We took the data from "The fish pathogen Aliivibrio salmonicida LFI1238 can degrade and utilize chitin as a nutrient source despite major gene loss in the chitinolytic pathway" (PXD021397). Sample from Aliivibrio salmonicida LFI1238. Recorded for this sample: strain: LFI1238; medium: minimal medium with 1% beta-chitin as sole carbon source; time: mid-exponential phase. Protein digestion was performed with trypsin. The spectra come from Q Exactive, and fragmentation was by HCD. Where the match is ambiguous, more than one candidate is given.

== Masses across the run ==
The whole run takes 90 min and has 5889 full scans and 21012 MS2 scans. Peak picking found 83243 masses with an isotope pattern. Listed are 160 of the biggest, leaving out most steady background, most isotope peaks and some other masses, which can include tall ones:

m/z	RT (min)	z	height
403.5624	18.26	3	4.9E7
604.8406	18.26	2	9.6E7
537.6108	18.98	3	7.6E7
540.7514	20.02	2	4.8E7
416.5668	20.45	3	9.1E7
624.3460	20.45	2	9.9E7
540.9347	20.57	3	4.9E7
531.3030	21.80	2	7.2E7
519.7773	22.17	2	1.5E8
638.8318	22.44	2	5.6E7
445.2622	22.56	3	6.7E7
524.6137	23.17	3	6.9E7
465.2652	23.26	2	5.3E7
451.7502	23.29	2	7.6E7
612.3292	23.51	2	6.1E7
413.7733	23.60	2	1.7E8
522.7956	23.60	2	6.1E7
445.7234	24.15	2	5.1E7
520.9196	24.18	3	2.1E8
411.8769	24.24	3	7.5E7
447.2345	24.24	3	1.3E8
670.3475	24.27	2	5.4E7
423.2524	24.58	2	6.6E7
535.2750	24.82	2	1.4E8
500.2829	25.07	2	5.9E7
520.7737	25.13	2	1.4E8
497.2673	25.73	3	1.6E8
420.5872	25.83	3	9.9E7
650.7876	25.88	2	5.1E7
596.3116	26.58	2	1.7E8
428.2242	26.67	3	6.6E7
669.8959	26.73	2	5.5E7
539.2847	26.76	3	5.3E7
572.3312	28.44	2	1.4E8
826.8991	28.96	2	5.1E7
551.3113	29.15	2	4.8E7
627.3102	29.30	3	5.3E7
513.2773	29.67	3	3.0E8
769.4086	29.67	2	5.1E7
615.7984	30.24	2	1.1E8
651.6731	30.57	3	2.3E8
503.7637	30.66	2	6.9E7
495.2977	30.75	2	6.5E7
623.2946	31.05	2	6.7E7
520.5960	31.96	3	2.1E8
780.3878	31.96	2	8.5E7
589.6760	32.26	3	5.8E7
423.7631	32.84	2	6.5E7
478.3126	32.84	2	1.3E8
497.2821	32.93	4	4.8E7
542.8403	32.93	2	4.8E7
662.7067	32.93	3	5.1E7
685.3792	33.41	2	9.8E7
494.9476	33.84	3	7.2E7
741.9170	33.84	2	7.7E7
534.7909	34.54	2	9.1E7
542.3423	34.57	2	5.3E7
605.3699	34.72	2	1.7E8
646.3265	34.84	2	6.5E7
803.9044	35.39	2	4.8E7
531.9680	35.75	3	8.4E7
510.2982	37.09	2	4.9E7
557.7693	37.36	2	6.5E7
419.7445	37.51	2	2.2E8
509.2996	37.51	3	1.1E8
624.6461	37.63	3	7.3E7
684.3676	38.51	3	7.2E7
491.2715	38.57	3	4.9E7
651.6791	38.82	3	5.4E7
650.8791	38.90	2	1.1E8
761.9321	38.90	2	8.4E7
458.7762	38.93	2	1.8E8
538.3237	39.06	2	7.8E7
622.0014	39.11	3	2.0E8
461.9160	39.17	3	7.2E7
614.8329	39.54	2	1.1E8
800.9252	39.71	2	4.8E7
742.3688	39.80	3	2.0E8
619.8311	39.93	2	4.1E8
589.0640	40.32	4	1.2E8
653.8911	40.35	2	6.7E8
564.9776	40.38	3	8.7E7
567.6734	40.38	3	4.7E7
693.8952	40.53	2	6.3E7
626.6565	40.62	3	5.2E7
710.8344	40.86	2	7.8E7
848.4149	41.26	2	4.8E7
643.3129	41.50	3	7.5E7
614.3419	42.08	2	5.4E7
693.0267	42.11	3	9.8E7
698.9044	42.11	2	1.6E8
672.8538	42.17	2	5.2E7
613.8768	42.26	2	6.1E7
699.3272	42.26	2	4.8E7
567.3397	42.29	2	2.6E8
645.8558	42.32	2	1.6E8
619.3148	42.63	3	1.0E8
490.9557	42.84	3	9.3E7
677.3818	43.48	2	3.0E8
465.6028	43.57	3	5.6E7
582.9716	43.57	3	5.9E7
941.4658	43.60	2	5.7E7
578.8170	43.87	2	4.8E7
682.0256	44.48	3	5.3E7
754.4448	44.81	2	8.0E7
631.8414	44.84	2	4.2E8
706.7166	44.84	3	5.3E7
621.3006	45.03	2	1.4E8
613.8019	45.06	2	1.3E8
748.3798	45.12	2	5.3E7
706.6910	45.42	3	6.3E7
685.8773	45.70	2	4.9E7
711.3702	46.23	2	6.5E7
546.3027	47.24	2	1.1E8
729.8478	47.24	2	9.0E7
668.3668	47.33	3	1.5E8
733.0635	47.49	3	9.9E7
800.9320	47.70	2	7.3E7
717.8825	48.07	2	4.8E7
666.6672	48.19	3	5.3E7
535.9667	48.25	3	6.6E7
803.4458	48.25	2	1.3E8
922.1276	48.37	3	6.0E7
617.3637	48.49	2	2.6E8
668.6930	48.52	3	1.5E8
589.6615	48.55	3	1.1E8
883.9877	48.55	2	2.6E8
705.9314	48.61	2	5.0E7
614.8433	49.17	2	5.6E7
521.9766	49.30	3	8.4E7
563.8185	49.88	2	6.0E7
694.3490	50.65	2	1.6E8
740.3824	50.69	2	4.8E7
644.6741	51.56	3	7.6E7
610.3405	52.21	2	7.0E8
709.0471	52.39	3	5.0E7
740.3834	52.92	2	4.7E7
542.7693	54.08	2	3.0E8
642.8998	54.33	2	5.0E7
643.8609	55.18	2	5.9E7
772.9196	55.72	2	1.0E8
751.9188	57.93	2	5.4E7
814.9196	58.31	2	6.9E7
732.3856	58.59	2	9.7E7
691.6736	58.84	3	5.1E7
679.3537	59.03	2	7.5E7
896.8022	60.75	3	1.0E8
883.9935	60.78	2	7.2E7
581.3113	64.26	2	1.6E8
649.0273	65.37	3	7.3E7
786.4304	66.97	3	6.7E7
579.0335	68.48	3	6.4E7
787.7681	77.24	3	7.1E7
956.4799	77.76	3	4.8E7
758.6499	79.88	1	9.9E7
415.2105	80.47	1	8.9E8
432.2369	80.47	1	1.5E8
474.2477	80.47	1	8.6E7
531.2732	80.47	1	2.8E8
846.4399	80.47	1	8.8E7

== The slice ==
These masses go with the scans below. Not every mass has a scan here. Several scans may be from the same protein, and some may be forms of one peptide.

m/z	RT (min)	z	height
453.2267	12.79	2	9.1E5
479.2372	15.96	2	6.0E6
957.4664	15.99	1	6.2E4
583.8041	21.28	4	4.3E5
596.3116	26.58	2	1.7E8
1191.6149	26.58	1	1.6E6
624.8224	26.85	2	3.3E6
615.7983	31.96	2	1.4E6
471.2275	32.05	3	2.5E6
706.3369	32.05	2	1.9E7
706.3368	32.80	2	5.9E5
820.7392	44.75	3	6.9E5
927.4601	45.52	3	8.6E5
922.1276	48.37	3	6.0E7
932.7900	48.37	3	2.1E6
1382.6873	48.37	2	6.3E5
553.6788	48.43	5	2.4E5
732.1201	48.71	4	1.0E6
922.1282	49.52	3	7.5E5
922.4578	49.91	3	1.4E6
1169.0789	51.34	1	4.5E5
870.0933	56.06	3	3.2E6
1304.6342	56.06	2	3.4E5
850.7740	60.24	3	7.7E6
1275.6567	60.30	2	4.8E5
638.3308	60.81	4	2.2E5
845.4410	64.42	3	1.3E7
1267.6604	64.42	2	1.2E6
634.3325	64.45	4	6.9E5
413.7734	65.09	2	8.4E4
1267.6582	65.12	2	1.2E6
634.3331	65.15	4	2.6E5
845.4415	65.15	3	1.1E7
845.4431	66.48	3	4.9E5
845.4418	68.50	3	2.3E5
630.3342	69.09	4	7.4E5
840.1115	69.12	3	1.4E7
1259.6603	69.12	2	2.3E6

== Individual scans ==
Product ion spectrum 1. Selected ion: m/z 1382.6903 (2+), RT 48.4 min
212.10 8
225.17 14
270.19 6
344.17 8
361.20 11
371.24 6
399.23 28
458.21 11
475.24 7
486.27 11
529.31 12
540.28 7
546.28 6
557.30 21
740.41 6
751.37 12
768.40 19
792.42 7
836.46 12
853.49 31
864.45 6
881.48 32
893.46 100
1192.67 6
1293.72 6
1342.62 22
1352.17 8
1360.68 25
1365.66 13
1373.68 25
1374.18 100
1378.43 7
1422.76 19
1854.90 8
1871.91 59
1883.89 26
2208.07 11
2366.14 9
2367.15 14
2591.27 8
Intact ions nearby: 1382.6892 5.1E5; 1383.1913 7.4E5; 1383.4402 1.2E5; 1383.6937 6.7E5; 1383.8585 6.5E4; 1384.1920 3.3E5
Fragment matches: 361.20 y2 | 475.24 y3 | 546.28 y4 | 792.42 y6 | 893.46 y7 | 1342.62 y11 | 1883.89 y16 | 2208.07 y19 | 2366.14 y21 | 270.19 b2 | 399.23 b3 | 486.27 b4 | 557.30 b5 | 768.40 b7 | 881.48 b8 | 1192.67 b11 | 1293.72 b12 | 1422.76 b13 | 1871.91 b17 | 344.17 y2-NH3 | 458.21 y3-NH3 | 540.28 b5-NH3 | 751.37 b7-NH3 | 864.45 b8-NH3 | 1854.90 b17-NH3 | 371.24 a3 | 529.31 a5 | 740.41 a7 | 853.49 a8 | 1373.68 precursor-H2O²⁺ | 1374.18 precursor-NH3²⁺ | 212.10 int PN | 2367.15 y21 isotope
Peptide call: RLESAPNIPTLTEYGNDTVFANWR, probability 0.99

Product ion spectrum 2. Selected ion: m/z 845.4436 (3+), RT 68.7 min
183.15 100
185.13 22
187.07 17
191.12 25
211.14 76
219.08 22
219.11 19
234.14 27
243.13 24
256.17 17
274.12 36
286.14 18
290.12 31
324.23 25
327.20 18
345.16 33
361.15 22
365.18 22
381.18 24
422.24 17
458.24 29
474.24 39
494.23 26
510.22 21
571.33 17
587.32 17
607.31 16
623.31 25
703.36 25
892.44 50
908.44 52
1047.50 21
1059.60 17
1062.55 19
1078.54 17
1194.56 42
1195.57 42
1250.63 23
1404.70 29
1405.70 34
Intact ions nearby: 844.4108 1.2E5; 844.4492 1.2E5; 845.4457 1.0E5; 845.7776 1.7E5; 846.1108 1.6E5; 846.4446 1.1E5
Fragment matches: 234.14 y2 | 365.18 y3 | 494.23 y4 | 607.31 y5 | 892.44 y8 | 1062.55 y10 | 1250.63 y12 | 219.08 b2 | 290.12 b3 | 361.15 b4 | 474.24 b5 | 587.32 b6 | 256.17 int AAL | 286.14 int GEV | 324.23 int PLL
Peptide call: AM(+15.99)AALLSGETPLLSTGLGEVLEMSK, probability 0.99

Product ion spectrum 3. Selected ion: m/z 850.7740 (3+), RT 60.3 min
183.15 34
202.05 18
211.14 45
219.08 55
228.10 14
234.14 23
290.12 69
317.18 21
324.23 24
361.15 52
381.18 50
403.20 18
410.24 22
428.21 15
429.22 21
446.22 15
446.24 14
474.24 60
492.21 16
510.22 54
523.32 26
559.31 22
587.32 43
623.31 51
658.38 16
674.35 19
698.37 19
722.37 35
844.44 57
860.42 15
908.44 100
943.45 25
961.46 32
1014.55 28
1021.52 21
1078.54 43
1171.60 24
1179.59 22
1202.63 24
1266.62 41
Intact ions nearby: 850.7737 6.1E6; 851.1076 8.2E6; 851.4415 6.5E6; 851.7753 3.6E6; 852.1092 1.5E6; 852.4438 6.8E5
Compared with scan 2, this peptide measures about 15.99 Da heavier. Shared peaks include scan 2's b2, b3, b4, b5, b6 and y2. Moved by the same mass: that scan's y3 to 381.18, y4 to 510.22, y5 to 623.31, y8 to 908.44, y10 to 1078.54.
Fragment matches: 234.14 y2 | 381.18 y3 | 510.22 y4 | 623.31 y5 | 722.37 y6 | 908.44 y8 | 1021.52 y9 | 1078.54 y10 | 1179.59 y11 | 1266.62 y12 | 219.08 b2 | 290.12 b3 | 361.15 b4 | 474.24 b5 | 587.32 b6 | 674.35 b7 | 860.42 b9 | 961.46 b10 | 1171.60 b12 | 317.18 y3-CH4SO | 446.22 y4-CH4SO | 492.21 y4-H2O | 559.31 y5-CH4SO | 658.38 y6-CH4SO | 844.44 y8-CH4SO | 1014.55 y10-CH4SO | 1202.63 y12-CH4SO | 410.24 b5-CH4SO | 523.32 b6-CH4SO | 943.45 b10-H2O | 446.24 a5 | 183.15 int PL-CO | 211.14 int PL | 324.23 int PLL | 403.20 int M(+15.99)AAL
Peptide call: AM(+15.99)AALLSGETPLLSTGLGEVLEM(+15.99)SK, probability 0.99

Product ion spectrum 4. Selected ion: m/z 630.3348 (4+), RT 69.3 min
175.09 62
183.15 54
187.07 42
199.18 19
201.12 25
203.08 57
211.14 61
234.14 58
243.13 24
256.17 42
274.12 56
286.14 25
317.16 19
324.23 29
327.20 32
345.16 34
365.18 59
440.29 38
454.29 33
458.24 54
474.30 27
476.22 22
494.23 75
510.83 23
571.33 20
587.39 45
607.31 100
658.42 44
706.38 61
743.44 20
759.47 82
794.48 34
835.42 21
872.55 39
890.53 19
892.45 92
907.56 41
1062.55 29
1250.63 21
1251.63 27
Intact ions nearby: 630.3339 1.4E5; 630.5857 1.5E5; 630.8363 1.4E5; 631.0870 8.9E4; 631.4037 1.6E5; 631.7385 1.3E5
Relative to scan 2, the neutral mass is about 16.00 Da lighter. Shared peaks include that scan's y2, y3, y4, y5, y8, y10 and y12. Shifted by that mass: scan 2's b2 to 203.08, b3 to 274.12, b4 to 345.16, b5 to 458.24, b6 to 571.33.
Fragment matches: 234.14 y2 | 365.18 y3 | 494.23 y4 | 607.31 y5 | 706.38 y6 | 835.42 y7 | 892.45 y8 | 1062.55 y10 | 1250.63 y12 | 203.08 b2 | 274.12 b3 | 345.16 b4 | 458.24 b5 | 571.33 b6 | 476.22 y4-H2O | 175.09 a2 | 317.16 a4 | 183.15 int PL-CO | 187.07 int GE | 201.12 int LS | 211.14 int PL | 243.13 int LE | 256.17 int AAL | 286.14 int GEV | 324.23 int PLL | 1251.63 y12 isotope
Peptide call: AMAALLSGETPLLSTGLGEVLEMSK, probability 0.99

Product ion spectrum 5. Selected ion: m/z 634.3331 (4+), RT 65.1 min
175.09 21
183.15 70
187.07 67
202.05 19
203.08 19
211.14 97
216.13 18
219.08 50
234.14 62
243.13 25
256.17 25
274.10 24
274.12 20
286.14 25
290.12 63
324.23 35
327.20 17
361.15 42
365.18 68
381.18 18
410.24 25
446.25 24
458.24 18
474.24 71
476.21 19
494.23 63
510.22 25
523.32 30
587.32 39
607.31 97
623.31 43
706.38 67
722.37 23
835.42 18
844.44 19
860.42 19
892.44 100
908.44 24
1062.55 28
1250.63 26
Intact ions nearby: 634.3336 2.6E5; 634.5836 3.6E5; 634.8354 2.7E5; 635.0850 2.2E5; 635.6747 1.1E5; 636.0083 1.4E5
The same neutral mass as scan 2, in a different charge state, but 4 min earlier. Recurring here: scan 2's b6, y2, y3, y4, y5, y8, y10 and y12.
Fragment matches: 234.14 y2 | 365.18 y3 | 494.23 y4 | 607.31 y5 | 706.38 y6 | 835.42 y7 | 892.44 y8 | 1062.55 y10 | 1250.63 y12 | 219.08 b2 | 290.12 b3 | 361.15 b4 | 474.24 b5 | 587.32 b6 | 860.42 b9 | 216.13 y2-H2O | 476.21 y4-H2O | 410.24 b5-CH4SO | 523.32 b6-CH4SO | 446.25 a5 | 183.15 int PL-CO | 187.07 int GE | 211.14 int PL | 243.13 int LE | 256.17 int AAL | 274.10 int SGE | 286.14 int GEV | 324.23 int PLL
Peptide call: AM(+15.99)AALLSGETPLLSTGLGEVLEMSK, probability 0.99

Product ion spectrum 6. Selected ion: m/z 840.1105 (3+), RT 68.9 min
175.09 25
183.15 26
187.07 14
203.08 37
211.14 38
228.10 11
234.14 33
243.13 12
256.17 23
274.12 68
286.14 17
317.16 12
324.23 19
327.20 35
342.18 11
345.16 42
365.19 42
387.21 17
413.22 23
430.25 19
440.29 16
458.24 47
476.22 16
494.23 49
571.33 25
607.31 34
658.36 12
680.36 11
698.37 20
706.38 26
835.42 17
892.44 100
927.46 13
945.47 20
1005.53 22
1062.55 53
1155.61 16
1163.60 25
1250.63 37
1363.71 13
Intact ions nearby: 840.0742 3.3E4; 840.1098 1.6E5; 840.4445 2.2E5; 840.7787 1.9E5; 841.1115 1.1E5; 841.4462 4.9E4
Same neutral mass as scan 4, in a different charge state and at about the same time. Recurring here: scan 4's y3, y4, y5, y6, y7, y8, y10 and y12.
Fragment matches: 234.14 y2 | 365.19 y3 | 494.23 y4 | 607.31 y5 | 706.38 y6 | 835.42 y7 | 892.44 y8 | 1005.53 y9 | 1062.55 y10 | 1163.60 y11 | 1250.63 y12 | 1363.71 y13 | 203.08 b2 | 274.12 b3 | 345.16 b4 | 458.24 b5 | 571.33 b6 | 658.36 b7 | 945.47 b10 | 1155.61 b12 | 476.22 y4-H2O | 927.46 b10-H2O | 175.09 a2 | 317.16 a4 | 430.25 a5 | 183.15 int PL-CO | 187.07 int GE | 211.14 int PL | 243.13 int LE | 256.17 int AAL | 286.14 int GEV | 324.23 int PLL | 387.21 int MAAL
Peptide call: AMAALLSGETPLLSTGLGEVLEMSK, probability 0.99

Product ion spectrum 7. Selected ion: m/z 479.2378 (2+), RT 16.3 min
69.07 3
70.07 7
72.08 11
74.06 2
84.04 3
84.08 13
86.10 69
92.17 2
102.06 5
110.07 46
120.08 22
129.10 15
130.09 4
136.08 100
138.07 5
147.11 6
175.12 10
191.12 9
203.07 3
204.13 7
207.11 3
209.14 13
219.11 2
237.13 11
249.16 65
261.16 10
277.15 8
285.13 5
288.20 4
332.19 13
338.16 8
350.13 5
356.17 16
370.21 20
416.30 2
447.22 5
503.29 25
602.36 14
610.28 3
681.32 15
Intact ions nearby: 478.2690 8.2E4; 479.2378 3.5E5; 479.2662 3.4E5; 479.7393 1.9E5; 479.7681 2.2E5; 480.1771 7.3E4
Fragment matches: 147.11 y1 | 204.13 y2 | 261.16 y3 | 332.19 y4 | 447.22 y5 | 610.28 y6 | 681.32 y7 | 277.15 b2 | 129.10 y1-H2O | 130.09 y1-NH3 | 249.16 a2 | 350.13 int AYD | 84.08 imm K-NH3 | 86.10 imm L/I | 136.08 imm Y
Peptide call: YIAYDAGGK, probability 0.99

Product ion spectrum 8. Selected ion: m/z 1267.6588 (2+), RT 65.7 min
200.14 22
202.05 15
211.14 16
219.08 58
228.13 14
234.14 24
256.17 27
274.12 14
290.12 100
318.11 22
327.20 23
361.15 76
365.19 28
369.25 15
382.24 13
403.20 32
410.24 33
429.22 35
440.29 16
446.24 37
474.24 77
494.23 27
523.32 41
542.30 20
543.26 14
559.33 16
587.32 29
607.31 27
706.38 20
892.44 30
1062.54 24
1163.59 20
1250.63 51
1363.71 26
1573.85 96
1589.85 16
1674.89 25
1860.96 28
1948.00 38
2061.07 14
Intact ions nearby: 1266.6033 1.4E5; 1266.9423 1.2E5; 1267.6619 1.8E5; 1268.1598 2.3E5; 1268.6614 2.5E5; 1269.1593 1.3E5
Same neutral mass as scan 5, in a different charge state. The peaks in common include that scan's y2, y3, y4, y5, y6, y8, y10 and y12.
Fragment matches: 234.14 y2 | 365.19 y3 | 494.23 y4 | 607.31 y5 | 706.38 y6 | 892.44 y8 | 1062.54 y10 | 1163.59 y11 | 1250.63 y12 | 1363.71 y13 | 1573.85 y15 | 1674.89 y16 | 1860.96 y18 | 1948.00 y19 | 2061.07 y20 | 219.08 b2 | 290.12 b3 | 361.15 b4 | 474.24 b5 | 587.32 b6 | 410.24 b5-CH4SO | 523.32 b6-CH4SO | 446.24 a5 | 559.33 a6 | 211.14 int PL | 228.13 int GLG | 256.17 int AAL | 369.25 int AALL | 403.20 int M(+15.99)AAL
Peptide call: AM(+15.99)AALLSGETPLLSTGLGEVLEMSK, probability 0.99

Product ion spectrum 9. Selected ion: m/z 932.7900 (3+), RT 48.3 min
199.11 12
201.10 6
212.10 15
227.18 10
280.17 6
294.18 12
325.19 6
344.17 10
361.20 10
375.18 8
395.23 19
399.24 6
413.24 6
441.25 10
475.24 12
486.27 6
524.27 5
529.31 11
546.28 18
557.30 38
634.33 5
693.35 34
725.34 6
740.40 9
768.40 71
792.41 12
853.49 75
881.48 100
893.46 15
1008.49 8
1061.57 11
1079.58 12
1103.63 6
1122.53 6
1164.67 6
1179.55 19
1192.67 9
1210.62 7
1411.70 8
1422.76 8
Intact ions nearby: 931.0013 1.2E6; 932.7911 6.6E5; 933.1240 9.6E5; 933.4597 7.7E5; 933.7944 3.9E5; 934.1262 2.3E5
Fragment matches: -
Peptide call: no confident match

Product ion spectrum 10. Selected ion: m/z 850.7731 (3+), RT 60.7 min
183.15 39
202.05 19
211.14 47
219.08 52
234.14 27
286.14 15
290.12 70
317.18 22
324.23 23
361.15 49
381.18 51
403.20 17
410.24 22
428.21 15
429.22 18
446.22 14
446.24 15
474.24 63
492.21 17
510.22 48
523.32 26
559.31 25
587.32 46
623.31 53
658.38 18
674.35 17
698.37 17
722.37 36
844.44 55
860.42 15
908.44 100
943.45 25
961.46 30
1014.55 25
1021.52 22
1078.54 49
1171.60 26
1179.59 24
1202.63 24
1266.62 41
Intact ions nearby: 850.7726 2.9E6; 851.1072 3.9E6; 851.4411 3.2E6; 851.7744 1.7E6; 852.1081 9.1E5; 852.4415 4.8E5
Same precursor as scan 3 and at about the same time. Recurring here: that scan's y4, y5, y6, y8, y9, y10, y11 and y12.
Fragment matches: 234.14 y2 | 381.18 y3 | 510.22 y4 | 623.31 y5 | 722.37 y6 | 908.44 y8 | 1021.52 y9 | 1078.54 y10 | 1179.59 y11 | 1266.62 y12 | 219.08 b2 | 290.12 b3 | 361.15 b4 | 474.24 b5 | 587.32 b6 | 674.35 b7 | 860.42 b9 | 961.46 b10 | 1171.60 b12 | 317.18 y3-CH4SO | 446.22 y4-CH4SO | 492.21 y4-H2O | 559.31 y5-CH4SO | 658.38 y6-CH4SO | 844.44 y8-CH4SO | 1014.55 y10-CH4SO | 1202.63 y12-CH4SO | 410.24 b5-CH4SO | 523.32 b6-CH4SO | 943.45 b10-H2O | 446.24 a5 | 183.15 int PL-CO | 211.14 int PL | 286.14 int GEV | 324.23 int PLL | 403.20 int M(+15.99)AAL
Peptide call: AM(+15.99)AALLSGETPLLSTGLGEVLEM(+15.99)SK, probability 0.99

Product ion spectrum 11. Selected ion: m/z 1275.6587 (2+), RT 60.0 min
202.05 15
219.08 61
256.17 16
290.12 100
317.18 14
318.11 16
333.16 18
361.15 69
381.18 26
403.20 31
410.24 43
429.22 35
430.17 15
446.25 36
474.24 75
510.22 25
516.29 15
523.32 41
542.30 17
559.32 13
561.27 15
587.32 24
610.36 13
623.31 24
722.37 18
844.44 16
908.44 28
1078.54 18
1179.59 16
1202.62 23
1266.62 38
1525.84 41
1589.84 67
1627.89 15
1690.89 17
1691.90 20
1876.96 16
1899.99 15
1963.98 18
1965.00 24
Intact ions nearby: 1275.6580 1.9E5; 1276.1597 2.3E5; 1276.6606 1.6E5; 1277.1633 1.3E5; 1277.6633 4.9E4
Same neutral mass as scan 3, at another charge and at about the same time. Recurring here: scan 3's y3, y4, y5, y6, y8, y10, y11 and y12.
Fragment matches: 381.18 y3 | 510.22 y4 | 623.31 y5 | 722.37 y6 | 908.44 y8 | 1078.54 y10 | 1179.59 y11 | 1266.62 y12 | 1589.84 y15 | 1690.89 y16 | 1876.96 y18 | 1963.98 y19 | 219.08 b2 | 290.12 b3 | 361.15 b4 | 474.24 b5 | 587.32 b6 | 317.18 y3-CH4SO | 844.44 y8-CH4SO | 1202.62 y12-CH4SO | 1525.84 y15-CH4SO | 1899.99 y19-CH4SO | 410.24 b5-CH4SO | 523.32 b6-CH4SO | 610.36 b7-CH4SO | 333.16 a4 | 446.25 a5 | 256.17 int AAL | 403.20 int M(+15.99)AAL | 1691.90 y16 isotope | 1965.00 y19 isotope
Peptide call: AM(+15.99)AALLSGETPLLSTGLGEVLEM(+15.99)SK, probability 0.99

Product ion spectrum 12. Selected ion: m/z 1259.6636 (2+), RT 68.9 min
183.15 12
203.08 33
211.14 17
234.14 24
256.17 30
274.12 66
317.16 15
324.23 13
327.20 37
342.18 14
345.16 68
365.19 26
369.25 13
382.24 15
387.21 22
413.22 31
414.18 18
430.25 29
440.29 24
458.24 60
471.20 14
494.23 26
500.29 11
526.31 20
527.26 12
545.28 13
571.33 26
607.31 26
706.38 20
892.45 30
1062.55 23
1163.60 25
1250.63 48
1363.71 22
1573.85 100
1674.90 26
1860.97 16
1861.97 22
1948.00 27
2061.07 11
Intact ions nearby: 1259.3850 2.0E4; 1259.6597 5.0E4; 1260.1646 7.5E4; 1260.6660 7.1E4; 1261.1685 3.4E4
Same neutral mass as scan 4, at another charge and at about the same time. The peaks in common include scan 4's y2, y3, y4, y5, y6, y8, y10 and y12.
Fragment matches: 234.14 y2 | 365.19 y3 | 494.23 y4 | 607.31 y5 | 706.38 y6 | 892.45 y8 | 1062.55 y10 | 1163.60 y11 | 1250.63 y12 | 1363.71 y13 | 1573.85 y15 | 1674.90 y16 | 1860.97 y18 | 1948.00 y19 | 2061.07 y20 | 203.08 b2 | 274.12 b3 | 345.16 b4 | 458.24 b5 | 571.33 b6 | 317.16 a4 | 430.25 a5 | 183.15 int PL-CO | 211.14 int PL | 256.17 int AAL | 324.23 int PLL | 369.25 int AALL | 387.21 int MAAL | 1861.97 y18 isotope
Peptide call: AMAALLSGETPLLSTGLGEVLEMSK, probability 0.99

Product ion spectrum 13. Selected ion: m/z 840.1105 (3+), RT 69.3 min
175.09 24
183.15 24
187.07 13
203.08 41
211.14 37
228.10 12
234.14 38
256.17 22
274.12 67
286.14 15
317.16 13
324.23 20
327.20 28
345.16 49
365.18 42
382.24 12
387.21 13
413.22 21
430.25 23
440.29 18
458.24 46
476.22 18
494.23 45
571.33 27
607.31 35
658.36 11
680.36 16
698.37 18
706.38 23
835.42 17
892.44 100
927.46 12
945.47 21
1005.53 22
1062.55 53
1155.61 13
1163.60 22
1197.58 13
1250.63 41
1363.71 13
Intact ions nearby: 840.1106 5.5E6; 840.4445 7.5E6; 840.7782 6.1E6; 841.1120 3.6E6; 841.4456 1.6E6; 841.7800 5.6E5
Same precursor as scan 6 and at about the same time. Recurring here: scan 6's y6, y7, y8, y9, y10, y11, y12 and y13.
Fragment matches: 234.14 y2 | 365.18 y3 | 494.23 y4 | 607.31 y5 | 706.38 y6 | 835.42 y7 | 892.44 y8 | 1005.53 y9 | 1062.55 y10 | 1163.60 y11 | 1250.63 y12 | 1363.71 y13 | 203.08 b2 | 274.12 b3 | 345.16 b4 | 458.24 b5 | 571.33 b6 | 658.36 b7 | 945.47 b10 | 1155.61 b12 | 476.22 y4-H2O | 927.46 b10-H2O | 175.09 a2 | 317.16 a4 | 430.25 a5 | 183.15 int PL-CO | 187.07 int GE | 211.14 int PL | 256.17 int AAL | 286.14 int GEV | 324.23 int PLL | 387.21 int MAAL
Peptide call: AMAALLSGETPLLSTGLGEVLEMSK, probability 0.99

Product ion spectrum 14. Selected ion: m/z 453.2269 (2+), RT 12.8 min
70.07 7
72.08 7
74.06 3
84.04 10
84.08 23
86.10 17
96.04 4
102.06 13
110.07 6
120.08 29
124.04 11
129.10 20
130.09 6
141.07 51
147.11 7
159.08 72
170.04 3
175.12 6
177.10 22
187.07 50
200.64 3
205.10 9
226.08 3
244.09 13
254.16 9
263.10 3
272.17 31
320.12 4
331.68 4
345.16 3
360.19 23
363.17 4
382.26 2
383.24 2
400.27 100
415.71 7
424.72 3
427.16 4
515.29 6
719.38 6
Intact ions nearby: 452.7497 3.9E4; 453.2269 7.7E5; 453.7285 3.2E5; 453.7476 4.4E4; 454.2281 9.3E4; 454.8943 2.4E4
Fragment matches: 147.11 y1 | 400.27 y3 | 515.29 y4 | 331.68 y5²⁺ | 719.38 y6 | 360.19 y6²⁺ | 424.72 y7²⁺ | 187.07 b2 | 244.09 b3 | 129.10 y1-H2O | 130.09 y1-NH3 | 382.26 y3-H2O | 383.24 y3-NH3 | 415.71 y7-H2O²⁺ | 226.08 b3-H2O | 159.08 a2 | 177.10 int GF-CO | 205.10 int GF | 254.16 int PR | 263.10 int FD | 320.12 int GFD | 70.07 imm P | 84.04 imm E-H2O | 84.08 imm K-NH3 | 102.06 imm E | 120.08 imm F
Peptide call: GEGFDPRK, probability 0.99

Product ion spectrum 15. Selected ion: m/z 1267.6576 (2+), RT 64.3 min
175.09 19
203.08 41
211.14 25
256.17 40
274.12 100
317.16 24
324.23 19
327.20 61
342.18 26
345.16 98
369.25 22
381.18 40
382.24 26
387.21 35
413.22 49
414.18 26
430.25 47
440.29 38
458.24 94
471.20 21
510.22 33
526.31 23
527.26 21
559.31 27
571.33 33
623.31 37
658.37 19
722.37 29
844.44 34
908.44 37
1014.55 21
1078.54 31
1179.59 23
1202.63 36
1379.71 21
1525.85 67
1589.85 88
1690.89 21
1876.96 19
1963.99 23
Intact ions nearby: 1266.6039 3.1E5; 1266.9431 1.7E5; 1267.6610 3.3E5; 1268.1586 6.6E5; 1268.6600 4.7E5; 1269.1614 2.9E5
Relative to scan 10, the neutral mass is about 16.00 Da lighter. Shared peaks include that scan's y3, y4, y5, y6, y8, y10 and y11. Shifted by that mass: that scan's b2 to 203.08, b3 to 274.12, b4 to 345.16, b5 to 458.24, b6 to 571.33.
Fragment matches: 381.18 y3 | 510.22 y4 | 623.31 y5 | 722.37 y6 | 908.44 y8 | 1078.54 y10 | 1179.59 y11 | 1379.71 y13 | 1589.85 y15 | 1690.89 y16 | 1876.96 y18 | 1963.99 y19 | 203.08 b2 | 274.12 b3 | 345.16 b4 | 458.24 b5 | 571.33 b6 | 559.31 y5-CH4SO | 844.44 y8-CH4SO | 1014.55 y10-CH4SO | 1202.63 y12-CH4SO | 1525.85 y15-CH4SO | 175.09 a2 | 317.16 a4 | 430.25 a5 | 211.14 int PL | 256.17 int AAL | 324.23 int PLL | 369.25 int AALL | 387.21 int MAAL
Peptide call: AMAALLSGETPLLSTGLGEVLEM(+15.99)SK, probability 0.99

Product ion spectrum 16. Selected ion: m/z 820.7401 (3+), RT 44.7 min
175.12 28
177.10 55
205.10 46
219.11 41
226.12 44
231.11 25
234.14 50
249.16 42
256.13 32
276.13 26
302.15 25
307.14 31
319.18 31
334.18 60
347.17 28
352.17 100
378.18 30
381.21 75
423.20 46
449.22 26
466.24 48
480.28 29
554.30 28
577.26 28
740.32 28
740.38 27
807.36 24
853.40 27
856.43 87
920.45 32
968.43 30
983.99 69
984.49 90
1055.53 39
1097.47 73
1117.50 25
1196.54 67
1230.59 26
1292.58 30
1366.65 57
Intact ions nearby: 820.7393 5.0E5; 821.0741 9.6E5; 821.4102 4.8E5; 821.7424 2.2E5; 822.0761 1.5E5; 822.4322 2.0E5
Fragment matches: 234.14 y2 | 381.21 y3 | 480.28 y4 | 1117.50 y9 | 1230.59 y10 | 856.43 y14²⁺ | 983.99 y17²⁺ | 205.10 b2 | 352.17 b3 | 423.20 b4 | 177.10 a2 | 226.12 int APG | 256.13 int PGT | 334.18 int VFS | 984.49 y17²⁺ isotope
Peptide call: GFFAAPGTPQAK(+57.02)IDEYTEVFSK, probability 0.35; something else, probability 0.65

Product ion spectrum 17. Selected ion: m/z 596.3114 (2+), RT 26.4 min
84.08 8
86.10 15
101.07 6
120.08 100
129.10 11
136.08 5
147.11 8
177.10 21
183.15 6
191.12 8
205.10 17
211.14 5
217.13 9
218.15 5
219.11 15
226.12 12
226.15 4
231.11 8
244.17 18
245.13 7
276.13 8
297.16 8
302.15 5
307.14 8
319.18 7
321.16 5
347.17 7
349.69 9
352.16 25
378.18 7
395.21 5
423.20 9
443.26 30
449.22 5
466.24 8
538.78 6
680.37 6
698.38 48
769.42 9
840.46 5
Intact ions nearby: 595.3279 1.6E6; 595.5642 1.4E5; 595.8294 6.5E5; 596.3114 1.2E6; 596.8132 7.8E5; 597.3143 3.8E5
Fragment matches: 147.11 y1 | 218.15 y2 | 443.26 y4 | 698.38 y7 | 349.69 y7²⁺ | 769.42 y8 | 840.46 y9 | 205.10 b2 | 352.16 b3 | 423.20 b4 | 129.10 y1-H2O | 680.37 y7-H2O | 177.10 a2 | 395.21 a4 | 191.12 int FA-CO | 219.11 int FA | 226.12 int PQ | 297.16 int PQA | 84.08 imm K-NH3 | 101.07 imm Q | 120.08 imm F
Peptide call: GFFAAPGTPQAK, probability 0.99

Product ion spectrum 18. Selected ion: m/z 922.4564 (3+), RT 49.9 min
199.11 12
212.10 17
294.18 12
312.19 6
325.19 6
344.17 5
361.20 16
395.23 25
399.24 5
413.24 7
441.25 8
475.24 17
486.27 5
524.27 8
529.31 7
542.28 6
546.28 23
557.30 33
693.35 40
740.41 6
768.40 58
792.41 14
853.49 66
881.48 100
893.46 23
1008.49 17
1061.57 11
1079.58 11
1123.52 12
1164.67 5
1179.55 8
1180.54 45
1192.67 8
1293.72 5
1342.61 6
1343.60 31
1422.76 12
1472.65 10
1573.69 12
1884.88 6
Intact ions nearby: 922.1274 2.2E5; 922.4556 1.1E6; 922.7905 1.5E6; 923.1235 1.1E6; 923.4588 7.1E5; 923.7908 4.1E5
Relative to scan 1, the neutral mass is about 0.98 Da heavier. The peaks in common include scan 1's b11, b12, b13, y2, y3, y4, y6 and y7. Moved by the same mass: scan 1's y11 to 1343.60, y16 to 1884.88.
Fragment matches: 361.20 y2 | 475.24 y3 | 546.28 y4 | 693.35 y5 | 792.41 y6 | 893.46 y7 | 1008.49 y8 | 1123.52 y9 | 1180.54 y10 | 1343.60 y11 | 1472.65 y12 | 1573.69 y13 | 1884.88 y16 | 399.24 b3 | 486.27 b4 | 557.30 b5 | 768.40 b7 | 881.48 b8 | 441.25 b8²⁺ | 1079.58 b10 | 1192.67 b11 | 1293.72 b12 | 1422.76 b13 | 344.17 y2-NH3 | 1061.57 b10-H2O | 529.31 a5 | 740.41 a7 | 853.49 a8 | 1164.67 a11 | 199.11 int PT | 212.10 int PN | 294.18 int IPT-H2O | 312.19 int IPT | 325.19 int PNI | 413.24 int PTLT | 542.28 int PTLTE
Peptide call: RLESAPNIPTLTEYGN(+0.98)DTVFANWR, probability 0.99

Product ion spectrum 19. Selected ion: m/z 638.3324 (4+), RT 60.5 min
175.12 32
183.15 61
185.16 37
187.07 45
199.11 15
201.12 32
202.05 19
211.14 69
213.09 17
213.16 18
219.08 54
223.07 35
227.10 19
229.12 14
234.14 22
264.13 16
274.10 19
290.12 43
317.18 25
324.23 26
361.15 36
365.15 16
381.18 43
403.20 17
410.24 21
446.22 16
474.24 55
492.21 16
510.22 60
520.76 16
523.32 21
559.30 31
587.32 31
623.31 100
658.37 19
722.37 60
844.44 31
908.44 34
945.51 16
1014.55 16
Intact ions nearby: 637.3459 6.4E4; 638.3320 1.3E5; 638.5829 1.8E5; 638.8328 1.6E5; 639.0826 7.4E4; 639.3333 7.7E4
Same neutral mass as scan 3, in a different charge state and at about the same time. The peaks in common include that scan's b5, b6, y2, y3, y4, y5, y6 and y8.
Fragment matches: 234.14 y2 | 381.18 y3 | 510.22 y4 | 623.31 y5 | 722.37 y6 | 908.44 y8 | 219.08 b2 | 290.12 b3 | 361.15 b4 | 474.24 b5 | 587.32 b6 | 317.18 y3-CH4SO | 446.22 y4-CH4SO | 492.21 y4-H2O | 559.30 y5-CH4SO | 658.37 y6-CH4SO | 844.44 y8-CH4SO | 1014.55 y10-CH4SO | 410.24 b5-CH4SO | 523.32 b6-CH4SO | 183.15 int PL-CO | 185.16 int VL-CO | 187.07 int GE | 199.11 int TP | 201.12 int LS | 211.14 int PL | 213.16 int VL | 229.12 int EV | 274.10 int SGE | 324.23 int PLL | 403.20 int M(+15.99)AAL
Peptide call: AM(+15.99)AALLSGETPLLSTGLGEVLEM(+15.99)SK, probability 0.90

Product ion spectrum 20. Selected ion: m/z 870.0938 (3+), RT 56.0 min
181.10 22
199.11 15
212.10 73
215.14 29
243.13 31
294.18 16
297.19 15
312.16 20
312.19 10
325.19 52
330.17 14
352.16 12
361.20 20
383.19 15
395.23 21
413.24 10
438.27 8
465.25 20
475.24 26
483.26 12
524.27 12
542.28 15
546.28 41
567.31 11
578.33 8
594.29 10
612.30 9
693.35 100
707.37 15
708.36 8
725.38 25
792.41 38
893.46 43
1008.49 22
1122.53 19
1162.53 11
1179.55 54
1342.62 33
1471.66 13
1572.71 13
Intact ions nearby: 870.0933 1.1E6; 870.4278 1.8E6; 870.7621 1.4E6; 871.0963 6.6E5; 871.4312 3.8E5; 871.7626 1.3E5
Against scan 1, this peptide measures about 156.11 Da lighter. Shared peaks include that scan's y2, y3, y4, y6, y7 and y11. Shifted by that mass: scan 1's b3 to 243.13 (b2 here), b4 to 330.17 (b3 here), b7 to 612.30 (b6 here), b8 to 725.38 (b7 here).
Fragment matches: 361.20 y2 | 475.24 y3 | 546.28 y4 | 693.35 y5 | 792.41 y6 | 893.46 y7 | 1008.49 y8 | 1122.53 y9 | 1179.55 y10 | 1342.62 y11 | 1471.66 y12 | 1572.71 y13 | 243.13 b2 | 330.17 b3 | 612.30 b6 | 725.38 b7 | 1162.53 y10-NH3 | 312.16 b3-H2O | 383.19 b4-H2O | 594.29 b6-H2O | 707.37 b7-H2O | 215.14 a2 | 181.10 int PT-H2O | 199.11 int PT | 212.10 int PN | 294.18 int IPT-H2O | 312.19 int IPT | 325.19 int PNI | 413.24 int PTLT | 542.28 int PTLTE
Peptide call: LESAPNIPTLTEYGNDTVFANWR, probability 0.99

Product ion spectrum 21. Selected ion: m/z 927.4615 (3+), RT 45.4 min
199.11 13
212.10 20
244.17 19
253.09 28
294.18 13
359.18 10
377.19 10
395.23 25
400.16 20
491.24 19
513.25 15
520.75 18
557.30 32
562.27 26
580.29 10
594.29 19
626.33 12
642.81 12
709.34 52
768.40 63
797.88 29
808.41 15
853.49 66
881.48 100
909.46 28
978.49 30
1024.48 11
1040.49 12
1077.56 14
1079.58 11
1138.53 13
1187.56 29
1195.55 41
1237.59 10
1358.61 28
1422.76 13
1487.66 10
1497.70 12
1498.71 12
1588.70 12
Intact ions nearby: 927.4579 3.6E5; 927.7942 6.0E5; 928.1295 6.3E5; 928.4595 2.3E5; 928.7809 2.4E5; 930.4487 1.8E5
Compared with scan 1, the neutral mass is about 16.00 Da heavier. Recurring here: scan 1's b5, b7, b8 and b13. Moved by the same mass: scan 1's y2 to 377.19, y3 to 491.24, y4 to 562.27, y6 to 808.41, y7 to 909.46.
Fragment matches: 377.19 y2 | 491.24 y3 | 562.27 y4 | 709.34 y5 | 808.41 y6 | 909.46 y7 | 1024.48 y8 | 1138.53 y9 | 1195.55 y10 | 1358.61 y11 | 1487.66 y12 | 1588.70 y13 | 557.30 b5 | 768.40 b7 | 881.48 b8 | 1079.58 b10 | 1422.76 b13 | 359.18 y2-H2O | 853.49 a8 | 199.11 int PT | 212.10 int PN
Peptide call: RLESAPNIPTLTEYGNDTVFANW(+15.99)R, probability 0.75; something else, probability 0.25

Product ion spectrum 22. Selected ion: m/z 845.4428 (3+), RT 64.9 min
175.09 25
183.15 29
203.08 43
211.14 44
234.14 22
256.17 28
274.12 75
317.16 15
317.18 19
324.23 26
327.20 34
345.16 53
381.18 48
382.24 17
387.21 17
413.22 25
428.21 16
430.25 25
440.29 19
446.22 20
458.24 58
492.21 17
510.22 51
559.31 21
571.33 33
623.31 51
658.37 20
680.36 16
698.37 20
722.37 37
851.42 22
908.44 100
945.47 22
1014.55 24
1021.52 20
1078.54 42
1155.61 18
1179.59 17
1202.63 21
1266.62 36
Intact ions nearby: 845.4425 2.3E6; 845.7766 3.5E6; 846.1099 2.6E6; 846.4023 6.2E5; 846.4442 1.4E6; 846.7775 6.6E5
The same neutral mass as scan 15, at another charge. The peaks in common include that scan's b6, y3, y4, y5, y6, y8, y10 and y11.
Fragment matches: 234.14 y2 | 381.18 y3 | 510.22 y4 | 623.31 y5 | 722.37 y6 | 851.42 y7 | 908.44 y8 | 1021.52 y9 | 1078.54 y10 | 1179.59 y11 | 1266.62 y12 | 203.08 b2 | 274.12 b3 | 345.16 b4 | 458.24 b5 | 571.33 b6 | 945.47 b10 | 1155.61 b12 | 317.18 y3-CH4SO | 446.22 y4-CH4SO | 492.21 y4-H2O | 559.31 y5-CH4SO | 658.37 y6-CH4SO | 1014.55 y10-CH4SO | 1202.63 y12-CH4SO | 175.09 a2 | 317.16 a4 | 430.25 a5 | 183.15 int PL-CO | 211.14 int PL | 256.17 int AAL | 324.23 int PLL | 387.21 int MAAL
Peptide call: AMAALLSGETPLLSTGLGEVLEM(+15.99)SK, probability 0.99

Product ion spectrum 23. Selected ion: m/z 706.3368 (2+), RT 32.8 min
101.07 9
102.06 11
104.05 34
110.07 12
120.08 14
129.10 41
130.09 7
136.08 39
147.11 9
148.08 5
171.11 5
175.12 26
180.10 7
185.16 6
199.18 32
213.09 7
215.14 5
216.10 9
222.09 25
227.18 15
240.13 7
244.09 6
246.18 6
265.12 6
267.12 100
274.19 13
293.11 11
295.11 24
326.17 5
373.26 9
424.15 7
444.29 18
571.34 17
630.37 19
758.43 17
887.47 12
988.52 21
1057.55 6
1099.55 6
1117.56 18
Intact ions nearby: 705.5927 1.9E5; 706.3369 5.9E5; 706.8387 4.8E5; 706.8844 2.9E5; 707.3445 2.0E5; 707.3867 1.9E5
Fragment matches: 175.12 y1 | 274.19 y2 | 373.26 y3 | 444.29 y4 | 630.37 y5 | 758.43 y6 | 887.47 y7 | 988.52 y8 | 1117.56 y9 | 295.11 b2 | 424.15 b3 | 1099.55 y9-H2O | 267.12 a2 | 171.11 int AV | 265.12 int YE-CO | 293.11 int YE | 101.07 imm Q | 102.06 imm E | 104.05 imm M | 136.08 imm Y
Peptide call: MYETEQWAVVR, probability 0.99

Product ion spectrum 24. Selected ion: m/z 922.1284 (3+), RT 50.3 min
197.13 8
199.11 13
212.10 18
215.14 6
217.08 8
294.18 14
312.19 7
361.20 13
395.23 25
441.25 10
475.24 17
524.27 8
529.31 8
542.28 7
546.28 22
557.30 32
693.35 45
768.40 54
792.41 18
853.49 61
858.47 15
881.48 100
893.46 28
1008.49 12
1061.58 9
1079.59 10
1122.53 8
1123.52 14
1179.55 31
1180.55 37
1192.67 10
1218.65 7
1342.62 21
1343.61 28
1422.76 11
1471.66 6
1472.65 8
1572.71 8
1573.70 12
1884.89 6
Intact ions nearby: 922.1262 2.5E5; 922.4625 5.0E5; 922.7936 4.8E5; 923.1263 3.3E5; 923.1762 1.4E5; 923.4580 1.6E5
The same neutral mass as scan 1, in a different charge state, but 2 min later. Recurring here: scan 1's b11, b13, y2, y3, y4, y6, y7 and y11.
Fragment matches: 361.20 y2 | 475.24 y3 | 546.28 y4 | 693.35 y5 | 792.41 y6 | 893.46 y7 | 1008.49 y8 | 1122.53 y9 | 1179.55 y10 | 1342.62 y11 | 1471.66 y12 | 1572.71 y13 | 557.30 b5 | 768.40 b7 | 881.48 b8 | 441.25 b8²⁺ | 1079.59 b10 | 1192.67 b11 | 1422.76 b13 | 1061.58 b10-H2O | 529.31 a5 | 853.49 a8 | 197.13 int TL-H2O | 199.11 int PT | 212.10 int PN | 215.14 int TL | 217.08 int ES | 294.18 int IPT-H2O | 312.19 int IPT | 542.28 int PTLTE | 1343.61 y11 isotope | 1472.65 y12 isotope | 1573.70 y13 isotope
Peptide call: RLESAPNIPTLTEYGNDTVFANWR, probability 0.99

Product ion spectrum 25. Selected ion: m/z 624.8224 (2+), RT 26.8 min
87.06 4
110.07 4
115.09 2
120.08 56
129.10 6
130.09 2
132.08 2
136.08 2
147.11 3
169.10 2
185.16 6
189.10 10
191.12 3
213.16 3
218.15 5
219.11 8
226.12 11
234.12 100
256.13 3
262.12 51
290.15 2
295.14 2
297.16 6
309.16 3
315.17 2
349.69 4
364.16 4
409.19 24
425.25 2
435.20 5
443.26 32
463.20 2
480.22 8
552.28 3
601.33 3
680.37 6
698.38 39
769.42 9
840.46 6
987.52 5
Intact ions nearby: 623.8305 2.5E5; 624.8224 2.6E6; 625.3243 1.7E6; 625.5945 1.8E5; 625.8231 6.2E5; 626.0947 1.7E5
Compared with scan 17, this peptide measures about 57.02 Da heavier. The peaks in common include that scan's y1, y2, y4, y7, y7²⁺, y8 and y9. Moved by the same mass: that scan's b2 to 262.12, b3 to 409.19, b4 to 480.22.
Fragment matches: 147.11 y1 | 218.15 y2 | 443.26 y4 | 601.33 y6 | 698.38 y7 | 349.69 y7²⁺ | 769.42 y8 | 840.46 y9 | 987.52 y10 | 262.12 b2 | 409.19 b3 | 480.22 b4 | 129.10 y1-H2O | 130.09 y1-NH3 | 425.25 y4-H2O | 680.37 y7-H2O | 87.06 a1 | 234.12 a2 | 169.10 int AP | 191.12 int FA-CO | 219.11 int FA | 226.12 int PQ | 256.13 int PGT | 290.15 int FAA | 295.14 int FF | 297.16 int PQA | 552.28 int PGTPQA | 120.08 imm F
Peptide call: (+57.02)-GFFAAPGTPQAK, probability 0.70; something else, probability 0.30

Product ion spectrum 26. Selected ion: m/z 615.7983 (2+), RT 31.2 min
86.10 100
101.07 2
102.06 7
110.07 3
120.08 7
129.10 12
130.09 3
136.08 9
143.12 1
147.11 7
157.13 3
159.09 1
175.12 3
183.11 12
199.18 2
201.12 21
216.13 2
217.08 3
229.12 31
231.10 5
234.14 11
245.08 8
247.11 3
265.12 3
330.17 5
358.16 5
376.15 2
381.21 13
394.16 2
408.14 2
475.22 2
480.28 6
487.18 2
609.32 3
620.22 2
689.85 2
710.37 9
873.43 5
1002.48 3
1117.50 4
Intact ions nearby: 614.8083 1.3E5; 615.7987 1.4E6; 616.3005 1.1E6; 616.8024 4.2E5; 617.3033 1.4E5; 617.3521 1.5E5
Fragment matches: 147.11 y1 | 234.14 y2 | 381.21 y3 | 480.28 y4 | 609.32 y5 | 710.37 y6 | 873.43 y7 | 1002.48 y8 | 1117.50 y9 | 229.12 b2 | 358.16 b3 | 129.10 y1-H2O | 130.09 y1-NH3 | 216.13 y2-H2O | 201.12 a2 | 330.17 a3 | 217.08 int DE-CO | 231.10 int TE | 245.08 int DE | 247.11 int YT-H2O | 265.12 int YT | 376.15 int EYT-H2O | 394.16 int EYT | 408.14 int DEY | 86.10 imm L/I | 102.06 imm E | 120.08 imm F | 136.08 imm Y
Peptide call: IDEYTEVFSK, probability 0.99

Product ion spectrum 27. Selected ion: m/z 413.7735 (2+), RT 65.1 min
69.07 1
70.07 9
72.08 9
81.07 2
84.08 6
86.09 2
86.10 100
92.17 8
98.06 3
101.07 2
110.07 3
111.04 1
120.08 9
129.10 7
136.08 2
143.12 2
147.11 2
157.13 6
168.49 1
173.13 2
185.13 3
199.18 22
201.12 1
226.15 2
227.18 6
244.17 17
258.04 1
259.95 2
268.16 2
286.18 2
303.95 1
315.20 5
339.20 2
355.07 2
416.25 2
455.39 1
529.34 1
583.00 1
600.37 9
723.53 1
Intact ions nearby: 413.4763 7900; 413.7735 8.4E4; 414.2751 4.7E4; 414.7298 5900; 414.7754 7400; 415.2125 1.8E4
Fragment matches: 147.11 y1 | 244.17 y2 | 315.20 y3 | 416.25 y4 | 529.34 y5 | 600.37 y6 | 227.18 b2 | 129.10 y1-H2O | 226.15 y2-H2O | 199.18 a2 | 157.13 int LA-CO | 185.13 int LA | 268.16 int AIT-H2O | 286.18 int AIT | 70.07 imm P | 84.08 imm K-NH3 | 86.10 imm L/I
Peptide call: ILAITAPK, probability 0.99

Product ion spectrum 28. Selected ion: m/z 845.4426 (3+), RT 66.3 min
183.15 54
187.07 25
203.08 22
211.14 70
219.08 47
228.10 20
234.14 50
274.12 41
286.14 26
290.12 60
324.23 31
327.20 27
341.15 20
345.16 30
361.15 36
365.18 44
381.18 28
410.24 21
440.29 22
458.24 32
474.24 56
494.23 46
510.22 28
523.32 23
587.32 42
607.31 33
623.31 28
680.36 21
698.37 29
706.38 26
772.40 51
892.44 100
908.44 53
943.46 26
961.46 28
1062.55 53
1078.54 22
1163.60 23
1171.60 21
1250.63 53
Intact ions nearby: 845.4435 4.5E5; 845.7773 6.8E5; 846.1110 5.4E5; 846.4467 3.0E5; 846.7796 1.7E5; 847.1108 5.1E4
The same neutral mass as scan 5, at another charge. Recurring here: that scan's y2, y3, y4, y5, y6, y8, y10 and y12.
Fragment matches: 234.14 y2 | 365.18 y3 | 494.23 y4 | 607.31 y5 | 706.38 y6 | 892.44 y8 | 1062.55 y10 | 1163.60 y11 | 1250.63 y12 | 219.08 b2 | 290.12 b3 | 361.15 b4 | 474.24 b5 | 587.32 b6 | 961.46 b10 | 1171.60 b12 | 410.24 b5-CH4SO | 523.32 b6-CH4SO | 943.46 b10-H2O | 183.15 int PL-CO | 187.07 int GE | 211.14 int PL | 286.14 int GEV | 324.23 int PLL
Peptide call: AM(+15.99)AALLSGETPLLSTGLGEVLEMSK, probability 0.99

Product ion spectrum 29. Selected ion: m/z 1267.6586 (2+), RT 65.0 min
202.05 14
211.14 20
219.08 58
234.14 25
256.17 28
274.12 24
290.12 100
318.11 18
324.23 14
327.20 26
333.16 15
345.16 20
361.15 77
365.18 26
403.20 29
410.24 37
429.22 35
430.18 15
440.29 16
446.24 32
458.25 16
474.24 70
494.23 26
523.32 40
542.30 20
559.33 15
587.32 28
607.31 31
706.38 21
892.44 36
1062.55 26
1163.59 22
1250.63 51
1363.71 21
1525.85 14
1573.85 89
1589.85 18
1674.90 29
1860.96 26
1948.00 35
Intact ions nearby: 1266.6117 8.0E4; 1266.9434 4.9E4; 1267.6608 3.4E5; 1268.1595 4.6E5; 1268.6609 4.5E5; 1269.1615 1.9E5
The same precursor as scan 8. The peaks in common include scan 8's y10, y11, y12, y13, y15, y16, y18 and y19.
Fragment matches: 234.14 y2 | 365.18 y3 | 494.23 y4 | 607.31 y5 | 706.38 y6 | 892.44 y8 | 1062.55 y10 | 1163.59 y11 | 1250.63 y12 | 1363.71 y13 | 1573.85 y15 | 1674.90 y16 | 1860.96 y18 | 1948.00 y19 | 219.08 b2 | 290.12 b3 | 361.15 b4 | 474.24 b5 | 587.32 b6 | 410.24 b5-CH4SO | 523.32 b6-CH4SO | 333.16 a4 | 446.24 a5 | 559.33 a6 | 211.14 int PL | 256.17 int AAL | 324.23 int PLL | 403.20 int M(+15.99)AAL
Peptide call: AM(+15.99)AALLSGETPLLSTGLGEVLEMSK, probability 0.99

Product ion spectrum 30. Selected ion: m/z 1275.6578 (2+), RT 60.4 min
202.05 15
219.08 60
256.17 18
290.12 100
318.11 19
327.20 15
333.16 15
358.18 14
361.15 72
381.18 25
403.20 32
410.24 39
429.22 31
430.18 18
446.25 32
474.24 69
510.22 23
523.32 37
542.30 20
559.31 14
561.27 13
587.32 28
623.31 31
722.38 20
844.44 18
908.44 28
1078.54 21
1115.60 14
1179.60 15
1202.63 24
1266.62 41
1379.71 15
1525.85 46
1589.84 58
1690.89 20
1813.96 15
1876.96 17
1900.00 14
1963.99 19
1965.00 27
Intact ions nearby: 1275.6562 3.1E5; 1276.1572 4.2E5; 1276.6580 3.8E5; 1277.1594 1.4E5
The same neutral mass as scan 19, at another charge and at about the same time. The peaks in common include scan 19's b4, b5, b6, y3, y4, y5, y6 and y8.
Fragment matches: 381.18 y3 | 510.22 y4 | 623.31 y5 | 722.38 y6 | 908.44 y8 | 1078.54 y10 | 1179.60 y11 | 1266.62 y12 | 1379.71 y13 | 1589.84 y15 | 1690.89 y16 | 1876.96 y18 | 1963.99 y19 | 219.08 b2 | 290.12 b3 | 361.15 b4 | 474.24 b5 | 587.32 b6 | 844.44 y8-CH4SO | 1115.60 y11-CH4SO | 1202.63 y12-CH4SO | 1525.85 y15-CH4SO | 1900.00 y19-CH4SO | 410.24 b5-CH4SO | 523.32 b6-CH4SO | 333.16 a4 | 446.25 a5 | 256.17 int AAL | 403.20 int M(+15.99)AAL | 1965.00 y19 isotope
Peptide call: AM(+15.99)AALLSGETPLLSTGLGEVLEM(+15.99)SK, probability 0.99

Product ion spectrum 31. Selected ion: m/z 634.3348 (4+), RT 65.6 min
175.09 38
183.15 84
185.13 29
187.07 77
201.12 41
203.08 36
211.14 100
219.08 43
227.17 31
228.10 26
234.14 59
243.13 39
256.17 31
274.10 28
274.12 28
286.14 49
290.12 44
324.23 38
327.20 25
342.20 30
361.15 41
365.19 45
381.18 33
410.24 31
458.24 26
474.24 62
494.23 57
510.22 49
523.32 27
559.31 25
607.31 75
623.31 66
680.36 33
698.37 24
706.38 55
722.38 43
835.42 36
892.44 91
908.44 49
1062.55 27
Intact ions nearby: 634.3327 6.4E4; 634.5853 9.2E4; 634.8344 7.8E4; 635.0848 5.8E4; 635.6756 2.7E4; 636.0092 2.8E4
Same neutral mass as scan 2, in a different charge state, but 3 min earlier. Shared peaks include scan 2's b4, b5, y2, y3, y4, y5, y8 and y10.
Fragment matches: 234.14 y2 | 365.19 y3 | 494.23 y4 | 607.31 y5 | 706.38 y6 | 835.42 y7 | 892.44 y8 | 1062.55 y10 | 219.08 b2 | 290.12 b3 | 361.15 b4 | 474.24 b5 | 410.24 b5-CH4SO | 523.32 b6-CH4SO | 256.17 int AAL | 274.10 int SGE | 286.14 int GEV | 324.23 int PLL | 342.20 int EVL
Peptide call: AM(+15.99)AALLSGETPLLSTGLGEVLEMSK, probability 0.99

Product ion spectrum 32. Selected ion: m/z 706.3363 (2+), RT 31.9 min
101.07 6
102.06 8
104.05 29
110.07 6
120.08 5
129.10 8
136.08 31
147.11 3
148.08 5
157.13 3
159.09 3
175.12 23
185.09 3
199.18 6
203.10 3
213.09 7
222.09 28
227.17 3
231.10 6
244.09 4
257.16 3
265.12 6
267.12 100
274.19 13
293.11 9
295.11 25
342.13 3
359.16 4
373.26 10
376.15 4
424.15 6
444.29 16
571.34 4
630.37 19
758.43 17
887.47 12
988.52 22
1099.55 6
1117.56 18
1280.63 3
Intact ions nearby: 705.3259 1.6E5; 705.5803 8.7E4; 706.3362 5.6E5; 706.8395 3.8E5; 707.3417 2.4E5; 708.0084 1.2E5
The same precursor as scan 23. The peaks in common include that scan's y2, y3, y4, y5, y6, y7, y8 and y9.
Fragment matches: 175.12 y1 | 274.19 y2 | 373.26 y3 | 444.29 y4 | 630.37 y5 | 758.43 y6 | 887.47 y7 | 988.52 y8 | 1117.56 y9 | 1280.63 y10 | 295.11 b2 | 424.15 b3 | 257.16 y2-NH3 | 1099.55 y9-H2O | 267.12 a2 | 203.10 int ET-CO | 213.09 int ET-H2O | 231.10 int ET | 265.12 int YE-CO | 293.11 int YE | 359.16 int TEQ | 101.07 imm Q | 102.06 imm E | 104.05 imm M | 136.08 imm Y | 159.09 imm W
Peptide call: MYETEQWAVVR, probability 0.99

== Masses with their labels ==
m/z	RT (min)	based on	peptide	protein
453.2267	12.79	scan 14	GEGFDPRK	Exported protein (B6EIK7)
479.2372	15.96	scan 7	YIAYDAGGK	Exported protein (B6EIK7)
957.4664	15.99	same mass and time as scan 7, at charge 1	YIAYDAGGK	Exported protein (B6EIK7)
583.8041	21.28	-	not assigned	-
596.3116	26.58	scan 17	GFFAAPGTPQAK	Exported protein (B6EIK7)
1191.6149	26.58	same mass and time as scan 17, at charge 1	GFFAAPGTPQAK	Exported protein (B6EIK7)
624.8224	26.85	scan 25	(+57.02)-GFFAAPGTPQAK (uncertain)	Exported protein (B6EIK7), if the peptide is right
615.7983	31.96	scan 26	IDEYTEVFSK	Exported protein (B6EIK7)
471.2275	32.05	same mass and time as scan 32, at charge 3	MYETEQWAVVR	Exported protein (B6EIK7)
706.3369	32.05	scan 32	MYETEQWAVVR	Exported protein (B6EIK7)
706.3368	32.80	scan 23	MYETEQWAVVR	Exported protein (B6EIK7)
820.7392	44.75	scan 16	GFFAAPGTPQAK(+57.02)IDEYTEVFSK (only a guess)	Exported protein (B6EIK7), if the peptide is right
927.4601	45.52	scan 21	RLESAPNIPTLTEYGNDTVFANW(+15.99)R (uncertain)	Exported protein (B6EIK7), if the peptide is right
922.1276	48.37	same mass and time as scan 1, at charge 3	RLESAPNIPTLTEYGNDTVFANWR	Exported protein (B6EIK7)
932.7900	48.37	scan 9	not assigned	-
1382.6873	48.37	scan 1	RLESAPNIPTLTEYGNDTVFANWR	Exported protein (B6EIK7)
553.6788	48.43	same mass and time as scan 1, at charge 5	RLESAPNIPTLTEYGNDTVFANWR	Exported protein (B6EIK7)
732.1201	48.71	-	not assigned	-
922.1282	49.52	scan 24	RLESAPNIPTLTEYGNDTVFANWR	Exported protein (B6EIK7)
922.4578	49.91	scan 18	RLESAPNIPTLTEYGN(+0.98)DTVFANWR	Exported protein (B6EIK7)
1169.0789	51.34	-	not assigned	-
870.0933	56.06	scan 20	LESAPNIPTLTEYGNDTVFANWR	Exported protein (B6EIK7)
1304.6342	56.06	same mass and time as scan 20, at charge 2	LESAPNIPTLTEYGNDTVFANWR	Exported protein (B6EIK7)
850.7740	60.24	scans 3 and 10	AM(+15.99)AALLSGETPLLSTGLGEVLEM(+15.99)SK	Exported protein (B6EIK7)
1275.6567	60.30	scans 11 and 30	AM(+15.99)AALLSGETPLLSTGLGEVLEM(+15.99)SK	Exported protein (B6EIK7)
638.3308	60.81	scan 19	AM(+15.99)AALLSGETPLLSTGLGEVLEM(+15.99)SK	Exported protein (B6EIK7)
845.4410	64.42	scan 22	AMAALLSGETPLLSTGLGEVLEM(+15.99)SK	Exported protein (B6EIK7)
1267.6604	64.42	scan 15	AMAALLSGETPLLSTGLGEVLEM(+15.99)SK	Exported protein (B6EIK7)
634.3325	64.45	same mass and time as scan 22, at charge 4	AMAALLSGETPLLSTGLGEVLEM(+15.99)SK	Exported protein (B6EIK7)
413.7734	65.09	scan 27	ILAITAPK	Exported protein (B6EIK7)
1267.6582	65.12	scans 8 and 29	AM(+15.99)AALLSGETPLLSTGLGEVLEMSK	Exported protein (B6EIK7)
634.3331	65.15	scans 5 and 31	AM(+15.99)AALLSGETPLLSTGLGEVLEMSK	Exported protein (B6EIK7)
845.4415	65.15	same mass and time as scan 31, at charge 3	AM(+15.99)AALLSGETPLLSTGLGEVLEMSK	Exported protein (B6EIK7)
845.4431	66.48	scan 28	AM(+15.99)AALLSGETPLLSTGLGEVLEMSK	Exported protein (B6EIK7)
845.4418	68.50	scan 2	AM(+15.99)AALLSGETPLLSTGLGEVLEMSK	Exported protein (B6EIK7)
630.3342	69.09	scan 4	AMAALLSGETPLLSTGLGEVLEMSK	Exported protein (B6EIK7)
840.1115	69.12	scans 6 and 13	AMAALLSGETPLLSTGLGEVLEMSK	Exported protein (B6EIK7)
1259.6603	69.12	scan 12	AMAALLSGETPLLSTGLGEVLEMSK	Exported protein (B6EIK7)

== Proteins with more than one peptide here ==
- Scans 1, 2, 3, 4, 5, 6, 7, 8, 10, 11, 12, 13, 14, 15, 17, 18, 19, 20, 22, 23, 24, 26, 27, 28, 29, 30, 31 and 32: 9 peptides of Exported protein (VSAL_I2192, B6EIK7). These scans cover residues 178-185, 188-221 and 227-291 of its 328 residues. Scans 16, 21 and 25 may belong here too.